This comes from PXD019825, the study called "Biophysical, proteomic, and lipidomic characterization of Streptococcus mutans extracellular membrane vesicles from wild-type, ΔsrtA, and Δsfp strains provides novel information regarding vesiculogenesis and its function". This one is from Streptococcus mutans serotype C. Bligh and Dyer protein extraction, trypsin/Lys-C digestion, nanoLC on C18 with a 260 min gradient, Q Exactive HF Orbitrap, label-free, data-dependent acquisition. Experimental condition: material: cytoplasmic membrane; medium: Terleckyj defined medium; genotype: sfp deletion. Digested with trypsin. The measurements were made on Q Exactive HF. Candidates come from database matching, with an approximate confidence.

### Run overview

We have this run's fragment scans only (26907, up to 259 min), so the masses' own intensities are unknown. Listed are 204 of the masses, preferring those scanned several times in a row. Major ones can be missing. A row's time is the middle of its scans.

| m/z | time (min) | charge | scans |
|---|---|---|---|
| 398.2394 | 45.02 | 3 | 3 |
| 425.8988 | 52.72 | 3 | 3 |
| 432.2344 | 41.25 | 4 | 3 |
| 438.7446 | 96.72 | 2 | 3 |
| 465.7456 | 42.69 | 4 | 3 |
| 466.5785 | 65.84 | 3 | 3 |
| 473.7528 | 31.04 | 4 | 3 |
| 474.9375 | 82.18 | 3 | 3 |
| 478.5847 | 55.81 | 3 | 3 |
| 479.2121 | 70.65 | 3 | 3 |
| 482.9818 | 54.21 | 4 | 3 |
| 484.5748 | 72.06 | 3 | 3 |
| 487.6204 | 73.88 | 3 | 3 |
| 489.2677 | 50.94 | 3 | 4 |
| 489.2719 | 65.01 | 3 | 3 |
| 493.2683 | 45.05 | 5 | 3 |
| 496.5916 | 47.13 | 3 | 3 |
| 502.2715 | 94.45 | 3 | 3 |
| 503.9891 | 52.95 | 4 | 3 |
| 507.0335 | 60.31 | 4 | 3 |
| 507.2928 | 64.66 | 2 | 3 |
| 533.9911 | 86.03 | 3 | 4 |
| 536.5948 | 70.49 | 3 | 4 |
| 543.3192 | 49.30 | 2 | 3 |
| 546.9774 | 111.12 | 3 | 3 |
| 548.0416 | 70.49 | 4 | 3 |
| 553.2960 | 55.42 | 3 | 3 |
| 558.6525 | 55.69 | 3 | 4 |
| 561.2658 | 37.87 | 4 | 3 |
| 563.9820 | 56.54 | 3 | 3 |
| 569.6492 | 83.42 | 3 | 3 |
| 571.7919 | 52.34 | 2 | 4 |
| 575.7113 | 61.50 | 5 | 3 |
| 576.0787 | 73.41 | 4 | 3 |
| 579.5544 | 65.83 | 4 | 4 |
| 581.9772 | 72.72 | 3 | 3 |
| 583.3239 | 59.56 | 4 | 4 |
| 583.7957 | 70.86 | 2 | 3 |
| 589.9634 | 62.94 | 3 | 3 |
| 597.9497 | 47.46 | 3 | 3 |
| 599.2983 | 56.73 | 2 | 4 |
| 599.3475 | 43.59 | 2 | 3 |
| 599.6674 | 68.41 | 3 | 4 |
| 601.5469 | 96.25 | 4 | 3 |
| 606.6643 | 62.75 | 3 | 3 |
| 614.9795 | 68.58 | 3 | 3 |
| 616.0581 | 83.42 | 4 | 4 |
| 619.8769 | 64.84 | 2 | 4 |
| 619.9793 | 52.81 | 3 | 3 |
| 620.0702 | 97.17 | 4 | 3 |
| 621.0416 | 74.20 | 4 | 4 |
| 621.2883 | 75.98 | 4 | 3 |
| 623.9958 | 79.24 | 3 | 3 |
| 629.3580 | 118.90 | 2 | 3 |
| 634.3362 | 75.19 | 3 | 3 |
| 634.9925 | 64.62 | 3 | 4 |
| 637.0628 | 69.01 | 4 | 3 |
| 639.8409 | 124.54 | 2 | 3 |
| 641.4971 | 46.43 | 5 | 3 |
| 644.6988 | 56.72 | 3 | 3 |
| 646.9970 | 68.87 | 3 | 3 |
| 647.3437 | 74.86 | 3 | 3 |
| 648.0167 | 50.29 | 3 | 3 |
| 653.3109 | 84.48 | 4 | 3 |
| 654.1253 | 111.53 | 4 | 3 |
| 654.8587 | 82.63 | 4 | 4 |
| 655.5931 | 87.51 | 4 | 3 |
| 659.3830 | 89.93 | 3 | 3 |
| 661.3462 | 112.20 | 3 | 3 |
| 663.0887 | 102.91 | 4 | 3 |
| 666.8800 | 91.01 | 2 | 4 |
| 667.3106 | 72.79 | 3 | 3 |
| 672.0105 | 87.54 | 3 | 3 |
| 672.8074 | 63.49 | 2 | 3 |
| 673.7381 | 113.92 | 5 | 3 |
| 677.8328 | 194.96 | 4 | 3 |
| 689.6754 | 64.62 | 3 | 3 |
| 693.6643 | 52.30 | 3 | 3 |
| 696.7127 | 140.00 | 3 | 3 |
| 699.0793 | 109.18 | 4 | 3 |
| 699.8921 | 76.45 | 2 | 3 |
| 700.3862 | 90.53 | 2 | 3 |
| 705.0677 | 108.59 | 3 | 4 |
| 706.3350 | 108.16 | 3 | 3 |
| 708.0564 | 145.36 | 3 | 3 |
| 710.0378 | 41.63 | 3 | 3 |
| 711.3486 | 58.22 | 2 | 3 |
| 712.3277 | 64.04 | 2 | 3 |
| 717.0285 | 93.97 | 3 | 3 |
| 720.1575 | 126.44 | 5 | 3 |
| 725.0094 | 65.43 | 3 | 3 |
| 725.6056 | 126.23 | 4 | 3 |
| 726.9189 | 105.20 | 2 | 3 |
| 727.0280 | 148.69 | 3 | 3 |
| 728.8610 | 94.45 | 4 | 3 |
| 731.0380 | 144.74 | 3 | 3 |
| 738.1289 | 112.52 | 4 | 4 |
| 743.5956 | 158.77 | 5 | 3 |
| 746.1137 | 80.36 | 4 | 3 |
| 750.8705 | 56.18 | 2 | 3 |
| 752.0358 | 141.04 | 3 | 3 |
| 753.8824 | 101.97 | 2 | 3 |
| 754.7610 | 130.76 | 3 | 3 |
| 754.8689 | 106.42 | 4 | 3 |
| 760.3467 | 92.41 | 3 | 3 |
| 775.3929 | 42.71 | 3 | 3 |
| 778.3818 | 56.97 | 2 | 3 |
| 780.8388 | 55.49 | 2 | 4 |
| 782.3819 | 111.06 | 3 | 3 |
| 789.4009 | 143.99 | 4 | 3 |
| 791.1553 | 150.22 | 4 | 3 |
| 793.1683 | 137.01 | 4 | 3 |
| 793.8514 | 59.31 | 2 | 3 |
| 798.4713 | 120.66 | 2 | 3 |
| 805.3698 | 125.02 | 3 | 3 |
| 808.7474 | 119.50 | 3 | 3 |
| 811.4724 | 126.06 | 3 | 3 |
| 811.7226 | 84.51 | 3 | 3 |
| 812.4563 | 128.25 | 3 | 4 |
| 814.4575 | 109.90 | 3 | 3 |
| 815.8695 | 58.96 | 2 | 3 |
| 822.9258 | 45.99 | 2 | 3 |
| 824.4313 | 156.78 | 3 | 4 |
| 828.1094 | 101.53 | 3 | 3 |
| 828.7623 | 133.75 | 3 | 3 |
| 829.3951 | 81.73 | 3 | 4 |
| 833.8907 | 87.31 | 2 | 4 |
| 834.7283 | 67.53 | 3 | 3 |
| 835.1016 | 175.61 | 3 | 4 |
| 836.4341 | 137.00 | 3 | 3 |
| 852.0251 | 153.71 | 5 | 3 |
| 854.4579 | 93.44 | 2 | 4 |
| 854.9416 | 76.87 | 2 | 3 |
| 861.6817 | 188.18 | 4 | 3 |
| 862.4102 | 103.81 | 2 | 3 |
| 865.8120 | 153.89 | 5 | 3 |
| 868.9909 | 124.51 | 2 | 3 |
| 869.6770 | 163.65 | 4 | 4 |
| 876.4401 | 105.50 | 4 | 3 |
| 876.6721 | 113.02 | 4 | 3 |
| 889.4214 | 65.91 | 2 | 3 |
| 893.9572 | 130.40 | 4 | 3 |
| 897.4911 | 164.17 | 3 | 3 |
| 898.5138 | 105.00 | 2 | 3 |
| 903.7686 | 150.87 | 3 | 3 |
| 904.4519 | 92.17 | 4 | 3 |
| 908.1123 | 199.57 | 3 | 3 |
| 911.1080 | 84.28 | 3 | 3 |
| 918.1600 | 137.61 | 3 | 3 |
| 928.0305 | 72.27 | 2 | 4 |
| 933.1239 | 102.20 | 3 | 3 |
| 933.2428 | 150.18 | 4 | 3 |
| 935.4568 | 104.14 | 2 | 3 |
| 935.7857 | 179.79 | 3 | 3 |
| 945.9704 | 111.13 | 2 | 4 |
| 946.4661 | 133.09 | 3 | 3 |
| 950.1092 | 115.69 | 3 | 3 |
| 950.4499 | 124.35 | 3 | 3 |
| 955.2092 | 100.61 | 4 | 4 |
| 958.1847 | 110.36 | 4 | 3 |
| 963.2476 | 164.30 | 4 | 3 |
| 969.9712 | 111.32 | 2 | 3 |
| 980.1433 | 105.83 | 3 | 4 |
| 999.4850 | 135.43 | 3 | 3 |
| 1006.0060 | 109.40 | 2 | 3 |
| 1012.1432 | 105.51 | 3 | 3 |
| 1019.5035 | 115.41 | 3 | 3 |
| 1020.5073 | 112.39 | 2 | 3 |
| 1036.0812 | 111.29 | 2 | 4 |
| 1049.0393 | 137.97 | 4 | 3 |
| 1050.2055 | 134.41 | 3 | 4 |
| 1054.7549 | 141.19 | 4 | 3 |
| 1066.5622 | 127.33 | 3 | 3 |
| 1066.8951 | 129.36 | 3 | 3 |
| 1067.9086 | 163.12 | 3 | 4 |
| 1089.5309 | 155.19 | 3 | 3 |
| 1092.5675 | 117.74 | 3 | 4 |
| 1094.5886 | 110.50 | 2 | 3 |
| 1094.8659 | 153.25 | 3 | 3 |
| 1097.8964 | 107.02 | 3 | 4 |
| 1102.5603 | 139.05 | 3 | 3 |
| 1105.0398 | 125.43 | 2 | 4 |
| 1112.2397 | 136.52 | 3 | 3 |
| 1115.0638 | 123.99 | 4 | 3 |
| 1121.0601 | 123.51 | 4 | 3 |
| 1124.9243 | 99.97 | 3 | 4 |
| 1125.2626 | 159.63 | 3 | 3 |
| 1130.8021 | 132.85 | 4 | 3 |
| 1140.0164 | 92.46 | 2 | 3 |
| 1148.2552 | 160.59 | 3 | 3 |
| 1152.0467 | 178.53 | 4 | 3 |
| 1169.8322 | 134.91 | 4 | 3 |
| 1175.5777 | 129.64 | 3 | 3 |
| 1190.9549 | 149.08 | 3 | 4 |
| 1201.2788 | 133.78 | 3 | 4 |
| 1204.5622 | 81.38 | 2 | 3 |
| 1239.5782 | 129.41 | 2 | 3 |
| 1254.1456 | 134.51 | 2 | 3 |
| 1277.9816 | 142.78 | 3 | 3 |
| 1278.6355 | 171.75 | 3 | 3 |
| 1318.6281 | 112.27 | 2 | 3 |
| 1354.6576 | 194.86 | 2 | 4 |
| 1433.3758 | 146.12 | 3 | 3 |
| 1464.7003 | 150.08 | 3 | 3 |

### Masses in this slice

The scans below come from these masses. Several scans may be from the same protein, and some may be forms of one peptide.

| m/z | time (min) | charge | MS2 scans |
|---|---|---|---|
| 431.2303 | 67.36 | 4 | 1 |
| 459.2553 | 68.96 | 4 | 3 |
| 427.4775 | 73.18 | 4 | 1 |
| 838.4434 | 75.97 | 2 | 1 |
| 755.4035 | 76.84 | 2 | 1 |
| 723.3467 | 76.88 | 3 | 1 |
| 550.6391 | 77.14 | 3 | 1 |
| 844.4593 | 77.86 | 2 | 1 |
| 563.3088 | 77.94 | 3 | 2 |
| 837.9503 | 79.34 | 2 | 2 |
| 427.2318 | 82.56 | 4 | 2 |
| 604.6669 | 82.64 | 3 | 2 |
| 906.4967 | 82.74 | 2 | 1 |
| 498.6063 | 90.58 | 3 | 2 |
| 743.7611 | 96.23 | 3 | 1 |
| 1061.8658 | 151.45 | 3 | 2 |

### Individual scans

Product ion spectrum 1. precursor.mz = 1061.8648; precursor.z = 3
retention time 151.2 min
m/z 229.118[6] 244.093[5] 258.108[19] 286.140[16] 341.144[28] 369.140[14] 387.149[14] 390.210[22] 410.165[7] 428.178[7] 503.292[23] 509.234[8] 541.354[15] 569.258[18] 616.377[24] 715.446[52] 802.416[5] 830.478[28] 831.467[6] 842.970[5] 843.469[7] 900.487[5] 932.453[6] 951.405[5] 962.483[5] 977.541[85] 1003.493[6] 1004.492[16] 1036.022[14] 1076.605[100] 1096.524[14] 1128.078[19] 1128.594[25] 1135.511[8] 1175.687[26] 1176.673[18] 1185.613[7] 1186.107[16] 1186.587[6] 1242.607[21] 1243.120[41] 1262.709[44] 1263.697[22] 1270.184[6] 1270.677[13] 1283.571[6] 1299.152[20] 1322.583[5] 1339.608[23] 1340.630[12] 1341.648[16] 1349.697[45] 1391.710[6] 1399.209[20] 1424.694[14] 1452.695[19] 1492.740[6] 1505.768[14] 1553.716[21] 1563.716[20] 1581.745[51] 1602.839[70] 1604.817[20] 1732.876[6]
Peaks accounted for: 1076.605 is y9 | 977.541 is y8 | 1602.839 is y14 | 715.446 is y6 | 1581.745 is b15 | 1349.697 is y24^2 | 1262.709 is y11 | 341.144 is EPN internal | 830.478 is y7 | 1175.687 is y10 | 616.377 is y5 | 1339.608 is b13 | 503.292 is y4 | 390.210 is y3 | 1242.607 is y22^2 | 1563.716 is b15-18 | 1299.152 is y23^2 | 1399.209 is y25^2 | 1452.695 is b14 | 258.108 is b3 | 569.258 is b6-18 | 1186.107 is y21^2 isotope | 286.140 is GEV internal | 387.149 is b4 | 369.140 is b4-18 | 1424.694 is a14 | 1505.768 is y13 | 1135.511 is b11 | 428.178 is PNES internal | 1185.613 is y21^2 | 229.118 is EV internal | 951.405 is b9 | 244.093 is NE internal | 1322.583 is b13-17
Sequence: EAGEVTLNDAIFGIEPNESVVFDVIISQR + a sodium ion in place of a proton (+21.982 Da) (site open) [strong, 90%]

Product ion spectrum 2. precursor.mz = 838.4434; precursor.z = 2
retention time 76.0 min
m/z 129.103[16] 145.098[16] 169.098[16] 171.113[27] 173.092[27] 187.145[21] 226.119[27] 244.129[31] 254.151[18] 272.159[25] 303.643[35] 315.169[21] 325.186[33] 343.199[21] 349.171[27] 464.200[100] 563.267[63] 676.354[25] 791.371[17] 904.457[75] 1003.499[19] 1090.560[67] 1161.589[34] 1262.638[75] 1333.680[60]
Peaks accounted for: 464.200 is y4 | 1262.638 is y12 | 904.457 is y8 | 1090.560 is y10 | 563.267 is y5 | 1333.680 is y13 | 1161.589 is y11 | 325.186 is b4-18 | 244.129 is y2-18 | 349.171 is y3 | 171.113 is b2 | 173.092 is AT internal | 676.354 is y6 | 272.159 is b3 | 343.199 is b4 | 254.151 is b3-18 | 791.371 is y7 | 145.098 is AT-28 internal | 129.103 is y1-18
Sequence: VATAATASVLDIVN[Deamidated]SDK [very strong, 99%]

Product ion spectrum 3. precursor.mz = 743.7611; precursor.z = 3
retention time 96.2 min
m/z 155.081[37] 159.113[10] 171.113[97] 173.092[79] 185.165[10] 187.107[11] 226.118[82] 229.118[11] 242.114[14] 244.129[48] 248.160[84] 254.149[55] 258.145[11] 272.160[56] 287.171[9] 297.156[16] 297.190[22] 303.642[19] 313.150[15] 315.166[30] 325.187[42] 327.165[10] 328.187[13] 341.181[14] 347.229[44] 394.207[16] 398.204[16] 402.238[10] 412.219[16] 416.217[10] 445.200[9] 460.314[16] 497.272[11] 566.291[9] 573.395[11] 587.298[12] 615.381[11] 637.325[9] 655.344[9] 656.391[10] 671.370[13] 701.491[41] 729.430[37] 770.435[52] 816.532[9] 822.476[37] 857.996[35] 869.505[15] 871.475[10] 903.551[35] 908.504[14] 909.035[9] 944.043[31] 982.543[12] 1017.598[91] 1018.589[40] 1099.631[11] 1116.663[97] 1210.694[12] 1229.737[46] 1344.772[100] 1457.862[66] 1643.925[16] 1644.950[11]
Against scan 2, this peptide measures about 553.39 Da heavier. The peaks in common include scan 2's b2 and b3. Shifted by that mass: scan 2's y4 to 1017.598 (y9 here), y5 to 1116.663 (y10 here), y6 to 1229.737 (y11 here), y7 to 1344.772 (y12 here), y8 to 1457.862 (y13 here).
Peaks accounted for: 1344.772 is y12 | 171.113 is b2 | 1116.663 is y10 | 1017.598 is y9 | 248.160 is y2 | 173.092 is AT internal | 1457.862 is y13 | 272.160 is b3 | 254.149 is b3-18 | 244.129 is DK internal | 1229.737 is y11 | 347.229 is y3 | 325.187 is b4-18 | 701.491 is y6 | 822.476 is y15^2 | 729.430 is y13^2 | 155.081 is AT-18 internal | 857.996 is y16^2 | 903.551 is y8 | 944.043 is y18^2 | 315.166 is ATAA internal | 460.314 is y4 | 328.187 is VLD internal | 982.543 is b20-18^2 | 573.395 is y5 | 187.107 is SV internal | 229.118 is LD internal | 497.272 is b6-18 | 1099.631 is y10-17 | 615.381 is y11^2 | 258.145 is ASV internal | 159.113 is SV-28 internal | 655.344 is b8-18
Sequence: VATAATASVLDIVNSDKLLVTK [very strong, 99%]

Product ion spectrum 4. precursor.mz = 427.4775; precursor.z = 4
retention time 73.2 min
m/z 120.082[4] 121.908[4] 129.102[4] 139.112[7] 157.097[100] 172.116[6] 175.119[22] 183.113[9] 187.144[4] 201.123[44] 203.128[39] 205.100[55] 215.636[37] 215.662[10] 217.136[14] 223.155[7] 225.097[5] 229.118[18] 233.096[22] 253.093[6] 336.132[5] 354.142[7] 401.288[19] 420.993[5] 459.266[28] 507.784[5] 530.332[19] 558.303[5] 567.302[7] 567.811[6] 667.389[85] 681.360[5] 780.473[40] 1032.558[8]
Peaks accounted for: 667.389 is y5 | 205.100 is a2 | 201.123 is LD-28 internal | 780.473 is y6 | 459.266 is y7^2 | 175.119 is y1 | 233.096 is b2 | 401.288 is y3 | 530.332 is y4 | 229.118 is LD internal | 1032.558 is y8 | 567.302 is y9^2 | 354.142 is TN[Deamidated]H internal | 253.093 is N[Deamidated]H internal | 336.132 is TN[Deamidated]H-18 internal | 681.360 is y11^2 | 507.784 is y8-18^2 | 225.097 is N[Deamidated]H-28 internal | 558.303 is y9-18^2
Sequence: TMLDLTN[Deamidated]HIHELLR [very strong, 98%]

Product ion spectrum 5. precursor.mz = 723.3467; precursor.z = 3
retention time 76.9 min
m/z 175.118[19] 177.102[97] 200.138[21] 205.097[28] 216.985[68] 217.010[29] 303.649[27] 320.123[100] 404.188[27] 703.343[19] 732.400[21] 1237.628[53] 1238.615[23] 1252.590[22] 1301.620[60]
Peaks accounted for: 320.123 is b3 | 177.102 is a2 | 1301.620 is b13-17 | 205.097 is b2 | 404.188 is y4 | 200.138 is AK internal | 703.343 is y6 | 175.118 is y1
Sequence: GFDLGNAKPITM[Oxidation]GM[Oxidation]WIGGDR [strong, 90%]

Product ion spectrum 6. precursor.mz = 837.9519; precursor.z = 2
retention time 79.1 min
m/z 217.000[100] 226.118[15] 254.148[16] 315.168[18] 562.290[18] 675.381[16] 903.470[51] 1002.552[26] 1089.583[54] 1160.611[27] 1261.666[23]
Against scan 2, the neutral mass is about 0.98 Da lighter. Moved by the same mass: that scan's y5 to 562.290, y6 to 675.381, y8 to 903.470, y10 to 1089.583, y11 to 1160.611.
Peaks accounted for: 1089.583 is y10 | 903.470 is y8 | 1160.611 is y11 | 1002.552 is y9 | 1261.666 is y12 | 315.168 is ATAA internal | 562.290 is y5 | 675.381 is y6 | 254.148 is b3-18
Sequence: VATAATASVLDIVNSDK [strong, 90%]

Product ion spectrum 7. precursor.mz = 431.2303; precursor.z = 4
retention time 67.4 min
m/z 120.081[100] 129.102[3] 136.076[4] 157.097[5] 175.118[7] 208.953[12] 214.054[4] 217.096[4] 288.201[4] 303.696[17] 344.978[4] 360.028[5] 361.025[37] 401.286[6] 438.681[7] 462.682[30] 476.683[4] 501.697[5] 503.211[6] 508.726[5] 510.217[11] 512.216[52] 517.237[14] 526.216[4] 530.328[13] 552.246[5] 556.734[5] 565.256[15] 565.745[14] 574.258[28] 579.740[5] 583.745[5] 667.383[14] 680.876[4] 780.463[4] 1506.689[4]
Compared with scan 4, this peptide measures about 15.01 Da heavier. The peaks in common include that scan's y1, y3, y4, y5 and y6.
Peaks accounted for: 667.383 is y5 | 530.328 is y4 | 175.118 is y1 | 401.286 is y3 | 288.201 is y2 | 680.876 is y11^2 | 780.463 is y6
Sequence: TM[Oxidation]LDLTNHIHELLR [strong, 90%]

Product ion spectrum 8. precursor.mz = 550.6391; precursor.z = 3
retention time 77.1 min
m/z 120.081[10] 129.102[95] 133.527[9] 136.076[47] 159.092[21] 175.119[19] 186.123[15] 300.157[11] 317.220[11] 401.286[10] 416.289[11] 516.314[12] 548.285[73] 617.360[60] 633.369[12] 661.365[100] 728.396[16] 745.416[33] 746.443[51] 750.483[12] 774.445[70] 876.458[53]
Peaks accounted for: 661.365 is b5 | 548.285 is b4 | 774.445 is b6 | 617.360 is y5 | 876.458 is y7 | 136.076 is immonium Y | 745.416 is y6 | 175.119 is y1 | 728.396 is y6-17 | 516.314 is y4 | 633.369 is a5 | 401.286 is y3
Sequence: RYVELIMQTDIIR [very strong, 99%]

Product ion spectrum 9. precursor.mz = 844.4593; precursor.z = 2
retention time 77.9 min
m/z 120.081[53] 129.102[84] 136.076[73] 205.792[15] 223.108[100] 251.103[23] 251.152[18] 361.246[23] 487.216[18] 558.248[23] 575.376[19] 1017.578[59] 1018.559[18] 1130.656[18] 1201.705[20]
Peaks accounted for: 129.102 is y1-18 | 1017.578 is y9 | 558.248 is b5 | 361.246 is y3 | 1201.705 is y11 | 575.376 is y5 | 487.216 is b4 | 1130.656 is y10
Sequence: NDKEAIAEEITILTK [strong, 90%]

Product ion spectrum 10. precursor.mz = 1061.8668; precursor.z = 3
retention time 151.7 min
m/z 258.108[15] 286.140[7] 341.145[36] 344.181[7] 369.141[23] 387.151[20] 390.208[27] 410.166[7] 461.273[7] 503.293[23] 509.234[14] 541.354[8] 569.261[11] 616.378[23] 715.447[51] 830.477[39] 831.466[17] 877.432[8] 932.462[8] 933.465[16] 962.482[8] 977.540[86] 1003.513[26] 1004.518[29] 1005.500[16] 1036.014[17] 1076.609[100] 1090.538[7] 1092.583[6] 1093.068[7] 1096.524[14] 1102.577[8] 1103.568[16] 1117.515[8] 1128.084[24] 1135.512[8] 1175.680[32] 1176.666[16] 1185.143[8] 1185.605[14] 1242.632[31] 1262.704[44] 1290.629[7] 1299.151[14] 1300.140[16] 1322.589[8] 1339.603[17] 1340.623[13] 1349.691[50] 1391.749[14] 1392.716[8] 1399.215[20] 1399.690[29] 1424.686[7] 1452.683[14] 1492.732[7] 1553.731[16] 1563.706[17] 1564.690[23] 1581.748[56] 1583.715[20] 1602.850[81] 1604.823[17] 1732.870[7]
The same precursor as scan 1. A modification may sit on another residue here, which would move the fragments between the two sites. Recurring here: scan 1's y10, y11, y14, y21^2, y22^2, y23^2, y24^2 and y25^2.
Peaks accounted for: 1076.609 is y9 | 977.540 is y8 | 1602.850 is y14 | 1581.748 is b15 | 715.447 is y6 | 1349.691 is y24^2 | 1262.704 is y11 | 830.477 is y7 | 341.145 is PNE internal | 1175.680 is y10 | 1242.632 is y22^2 | 390.208 is y3 | 1128.084 is y20^2 | 503.293 is y4 | 369.141 is b4-18 | 1564.690 is b15-17 | 616.378 is y5 | 1399.215 is y25^2 | 387.151 is b4 | 1036.014 is y18^2 | 1563.706 is b15-18 | 258.108 is b3 | 1391.749 is y12 | 1299.151 is y23^2 | 1096.524 is b11-17 | 1185.605 is y21^2 | 569.261 is b6-18 | 962.482 is y17^2 | 877.432 is y15^2 | 286.140 is GEV internal | 1290.629 is y23-17^2 | 1092.583 is y19^2
Sequence: EAGEVTLNDAIFGIEPNESVVFDVIISQR plus a sodium ion in place of a proton (+21.982 Da), site not determined [strong, 90%]

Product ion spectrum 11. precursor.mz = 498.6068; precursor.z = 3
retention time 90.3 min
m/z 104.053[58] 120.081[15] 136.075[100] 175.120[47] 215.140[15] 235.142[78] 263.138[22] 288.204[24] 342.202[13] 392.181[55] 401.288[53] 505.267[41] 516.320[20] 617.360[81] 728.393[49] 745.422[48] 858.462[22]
Against scan 8, the neutral mass is about 156.10 Da lighter. Shared peaks include scan 8's y1, y3, y4, y5 and y6. Shifted by that mass: scan 8's b4 to 392.181 (b3 here), b5 to 505.267 (b4 here).
Peaks accounted for: 136.075 is immonium Y | 617.360 is y5 | 235.142 is a2 | 104.053 is immonium M | 392.181 is b3 | 401.288 is y3 | 728.393 is y6-17 | 745.422 is y6 | 175.120 is y1 | 505.267 is b4 | 288.204 is y2 | 263.138 is b2 | 858.462 is y7-18 | 516.320 is y4 | 342.202 is VEL internal
Sequence: YVELIMQTDIIR [very strong, 99%]

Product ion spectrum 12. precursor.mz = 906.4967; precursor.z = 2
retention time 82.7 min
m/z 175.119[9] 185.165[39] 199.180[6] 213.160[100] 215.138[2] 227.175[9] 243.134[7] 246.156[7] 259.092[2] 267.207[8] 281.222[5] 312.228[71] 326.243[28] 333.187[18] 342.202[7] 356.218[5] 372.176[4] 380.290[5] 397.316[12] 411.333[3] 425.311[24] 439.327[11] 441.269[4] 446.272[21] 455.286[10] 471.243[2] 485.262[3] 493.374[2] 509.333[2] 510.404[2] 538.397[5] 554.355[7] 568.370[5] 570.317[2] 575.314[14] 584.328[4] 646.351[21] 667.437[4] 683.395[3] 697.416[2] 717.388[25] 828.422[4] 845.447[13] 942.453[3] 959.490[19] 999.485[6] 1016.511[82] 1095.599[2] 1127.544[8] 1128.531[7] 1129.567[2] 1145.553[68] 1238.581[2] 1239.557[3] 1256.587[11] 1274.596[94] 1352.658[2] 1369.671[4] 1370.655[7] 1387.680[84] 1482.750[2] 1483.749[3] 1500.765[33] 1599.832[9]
Peaks accounted for: 213.160 is b2 | 1274.596 is y12 | 1387.680 is y13 | 1016.511 is y10 | 312.228 is b3 | 1145.553 is y11 | 185.165 is a2 | 1500.765 is y14 | 326.243 is LVI internal | 717.388 is y7 | 425.311 is b4 | 446.272 is y4 | 646.351 is y6 | 959.490 is y9 | 333.187 is y3 | 575.314 is y5 | 845.447 is y8 | 397.316 is a4 | 1256.587 is y12-18 | 439.327 is LVIL internal | 455.286 is VILE internal | 227.175 is IL internal | 175.119 is y1 | 1599.832 is y15 | 1127.544 is y11-18 | 1370.655 is y13-17 | 246.156 is y2 | 1128.531 is y11-17 | 243.134 is LE internal | 999.485 is y10-17 | 199.180 is IL-28 internal | 356.218 is ILE internal | 538.397 is b5 | 1369.671 is y13-18 | 372.176 is LEE internal | 828.422 is y8-17 | 667.437 is b6 | 1483.749 is y14-17 | 485.262 is ILEE internal | 471.243 is y9-18^2 | 1482.750 is y14-18 | 510.404 is a5 | 1095.599 is b10 | 215.138 is LE-28 internal | 259.092 is EE internal
Sequence: VLVILEEGNQAAELSAR [very strong, 99%]

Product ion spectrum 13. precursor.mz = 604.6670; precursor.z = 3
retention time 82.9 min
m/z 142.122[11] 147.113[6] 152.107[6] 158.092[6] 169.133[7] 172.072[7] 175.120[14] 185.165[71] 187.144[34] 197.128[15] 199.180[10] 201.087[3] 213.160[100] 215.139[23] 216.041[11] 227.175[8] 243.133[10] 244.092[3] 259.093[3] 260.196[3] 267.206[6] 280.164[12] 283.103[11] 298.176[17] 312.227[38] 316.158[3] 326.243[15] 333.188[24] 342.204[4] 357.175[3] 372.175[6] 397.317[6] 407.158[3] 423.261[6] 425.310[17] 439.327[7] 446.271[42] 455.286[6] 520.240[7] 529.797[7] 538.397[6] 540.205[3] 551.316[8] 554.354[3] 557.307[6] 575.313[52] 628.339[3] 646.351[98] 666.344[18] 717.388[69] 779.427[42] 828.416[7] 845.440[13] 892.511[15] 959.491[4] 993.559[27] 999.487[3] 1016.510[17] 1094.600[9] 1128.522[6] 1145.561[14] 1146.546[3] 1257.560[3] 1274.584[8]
Same neutral mass as scan 12, in a different charge state and at about the same time. Recurring here: scan 12's y5, y6, y7, y8, y9, y10, y11 and y12.
Peaks accounted for: 213.160 is b2 | 646.351 is y6 | 185.165 is a2 | 717.388 is y7 | 575.313 is y5 | 446.271 is y4 | 312.227 is b3 | 333.188 is y3 | 215.139 is LE-28 internal | 1016.510 is y10 | 425.310 is b4 | 326.243 is LVI internal | 175.120 is y1 | 1145.561 is y11 | 845.440 is y8 | 243.133 is LE internal | 199.180 is IL-28 internal | 1274.584 is y12 | 227.175 is IL internal | 828.416 is y8-17 | 172.072 is GN internal | 439.327 is LVIL internal | 455.286 is VILE internal | 1128.522 is y11-17 | 538.397 is b5 | 397.317 is a4 | 372.175 is LEE internal | 557.307 is y5-18 | 158.092 is y1-17 | 959.491 is y9 | 201.087 is AE internal | 999.487 is y10-17 | 628.339 is y6-18 | 259.093 is EE internal | 316.158 is y3-17 | 1257.560 is y12-17
Sequence: VLVILEEGNQAAELSAR [very strong, 99%]

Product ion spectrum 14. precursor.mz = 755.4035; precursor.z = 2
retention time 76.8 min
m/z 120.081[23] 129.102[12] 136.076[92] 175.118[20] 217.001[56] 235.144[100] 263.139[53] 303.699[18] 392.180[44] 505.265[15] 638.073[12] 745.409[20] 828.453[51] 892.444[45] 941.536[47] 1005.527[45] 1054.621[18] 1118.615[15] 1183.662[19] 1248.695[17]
Against scan 11, this peptide measures about 15.99 Da heavier. The peaks in common include scan 11's b2, b3, b4, y1 and y6.
Peaks accounted for: 235.144 is a2 | 136.076 is immonium Y | 263.139 is b2 | 828.453 is y7-64 | 941.536 is y8-64 | 1005.527 is y8 | 892.444 is y7 | 392.180 is b3 | 175.118 is y1 | 745.409 is y6 | 1183.662 is y10-64 | 1054.621 is y9-64 | 505.265 is b4 | 1118.615 is y9
Sequence: YVELIM[Oxidation]QTDIIR [very strong, 99%]

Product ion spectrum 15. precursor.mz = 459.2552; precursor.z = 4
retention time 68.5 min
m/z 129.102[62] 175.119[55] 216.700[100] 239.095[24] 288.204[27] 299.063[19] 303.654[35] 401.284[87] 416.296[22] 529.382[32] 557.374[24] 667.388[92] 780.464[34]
Relative to scan 7, the neutral mass is about 112.10 Da heavier. The peaks in common include that scan's y1, y2, y3, y5 and y6.
Peaks accounted for: 667.388 is y5 | 401.284 is y3 | 175.119 is y1 | 780.464 is y6 | 288.204 is y2
Sequence: KTMLDLTNHIHELLR [strong, 90%]

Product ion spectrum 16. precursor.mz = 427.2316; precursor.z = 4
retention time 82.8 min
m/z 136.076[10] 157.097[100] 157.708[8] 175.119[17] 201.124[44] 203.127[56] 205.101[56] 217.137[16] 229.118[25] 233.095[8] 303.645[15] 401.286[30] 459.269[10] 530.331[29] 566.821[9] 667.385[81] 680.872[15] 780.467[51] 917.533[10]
Against scan 4, the neutral mass is about 0.98 Da lighter. The peaks in common include that scan's b2, y1, y3, y4, y5, y6 and y7^2. Shifted by that mass, divided by the ion's charge: scan 4's y9^2 to 566.821, y11^2 to 680.872.
Peaks accounted for: 667.385 is y5 | 205.101 is a2 | 780.467 is y6 | 201.124 is LD-28 internal | 401.286 is y3 | 530.331 is y4 | 229.118 is LD internal | 175.119 is y1 | 680.872 is y11^2 | 917.533 is y7 | 459.269 is y7^2 | 566.821 is y9^2 | 233.095 is b2
Sequence: TMLDLTNHIHELLR [very strong, 99%]

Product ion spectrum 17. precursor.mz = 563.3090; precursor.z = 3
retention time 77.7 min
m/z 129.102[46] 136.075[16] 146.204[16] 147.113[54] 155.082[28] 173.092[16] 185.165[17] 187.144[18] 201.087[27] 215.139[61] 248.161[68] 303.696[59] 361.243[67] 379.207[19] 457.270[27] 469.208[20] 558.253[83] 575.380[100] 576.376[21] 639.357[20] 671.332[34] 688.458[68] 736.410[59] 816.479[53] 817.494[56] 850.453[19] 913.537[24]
The same neutral mass as scan 9, at another charge and at about the same time. The peaks in common include that scan's b5, y3 and y5.
Peaks accounted for: 575.380 is y5 | 558.253 is b5 | 248.161 is y2 | 688.458 is y6 | 361.243 is y3 | 215.139 is IT internal | 817.494 is y7 | 147.113 is y1 | 129.102 is y1-18 | 671.332 is b6 | 201.087 is EA internal | 469.208 is b4-18 | 187.144 is IT-28 internal | 173.092 is EA-28 internal
Sequence: NDKEAIAEEITILTK [very strong, 99%]

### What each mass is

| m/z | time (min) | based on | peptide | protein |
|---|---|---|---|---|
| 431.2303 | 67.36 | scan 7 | TM[Oxidation]LDLTNHIHELLR | ppc |
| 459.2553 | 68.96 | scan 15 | KTMLDLTNHIHELLR | ppc |
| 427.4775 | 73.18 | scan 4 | TMLDLTN[Deamidated]HIHELLR | ppc |
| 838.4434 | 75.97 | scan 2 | VATAATASVLDIVN[Deamidated]SDK | rplD |
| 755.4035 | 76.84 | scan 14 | YVELIM[Oxidation]QTDIIR | ppc |
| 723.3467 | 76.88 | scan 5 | GFDLGNAKPITM[Oxidation]GM[Oxidation]WIGGDR | ppc |
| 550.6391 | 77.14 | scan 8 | RYVELIMQTDIIR | ppc |
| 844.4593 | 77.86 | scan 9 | NDKEAIAEEITILTK | ppc |
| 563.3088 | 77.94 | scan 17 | NDKEAIAEEITILTK | ppc |
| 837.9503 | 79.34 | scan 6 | VATAATASVLDIVNSDK | rplD |
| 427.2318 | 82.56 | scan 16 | TMLDLTNHIHELLR | ppc |
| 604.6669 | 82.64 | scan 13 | VLVILEEGNQAAELSAR | rplD |
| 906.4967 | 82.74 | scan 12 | VLVILEEGNQAAELSAR | rplD |
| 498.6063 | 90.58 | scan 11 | YVELIMQTDIIR | ppc |
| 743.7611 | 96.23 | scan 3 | VATAATASVLDIVNSDKLLVTK | rplD |
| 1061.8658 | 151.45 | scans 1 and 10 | EAGEVTLNDAIFGIEPNESVVFDVIISQR and a sodium ion in place of a proton (+21.982 Da), position not fixed by the fragments | rplD |

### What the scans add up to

- Scans 1, 2, 3, 6, 10, 12 and 13: 4 peptides of Large ribosomal subunit protein uL4 (rplD, A0AAX1K1J5). These scans cover residues 13-41, 152-168 and 175-196 of its 207 residues.
- Scans 4, 5, 7, 8, 9, 11, 14, 15, 16 and 17: 6 peptides of Phosphoenolpyruvate carboxylase (ppc, Q8DV10). These scans cover residues 10-24, 145-159, 180-192 and 232-251 of its 907 residues.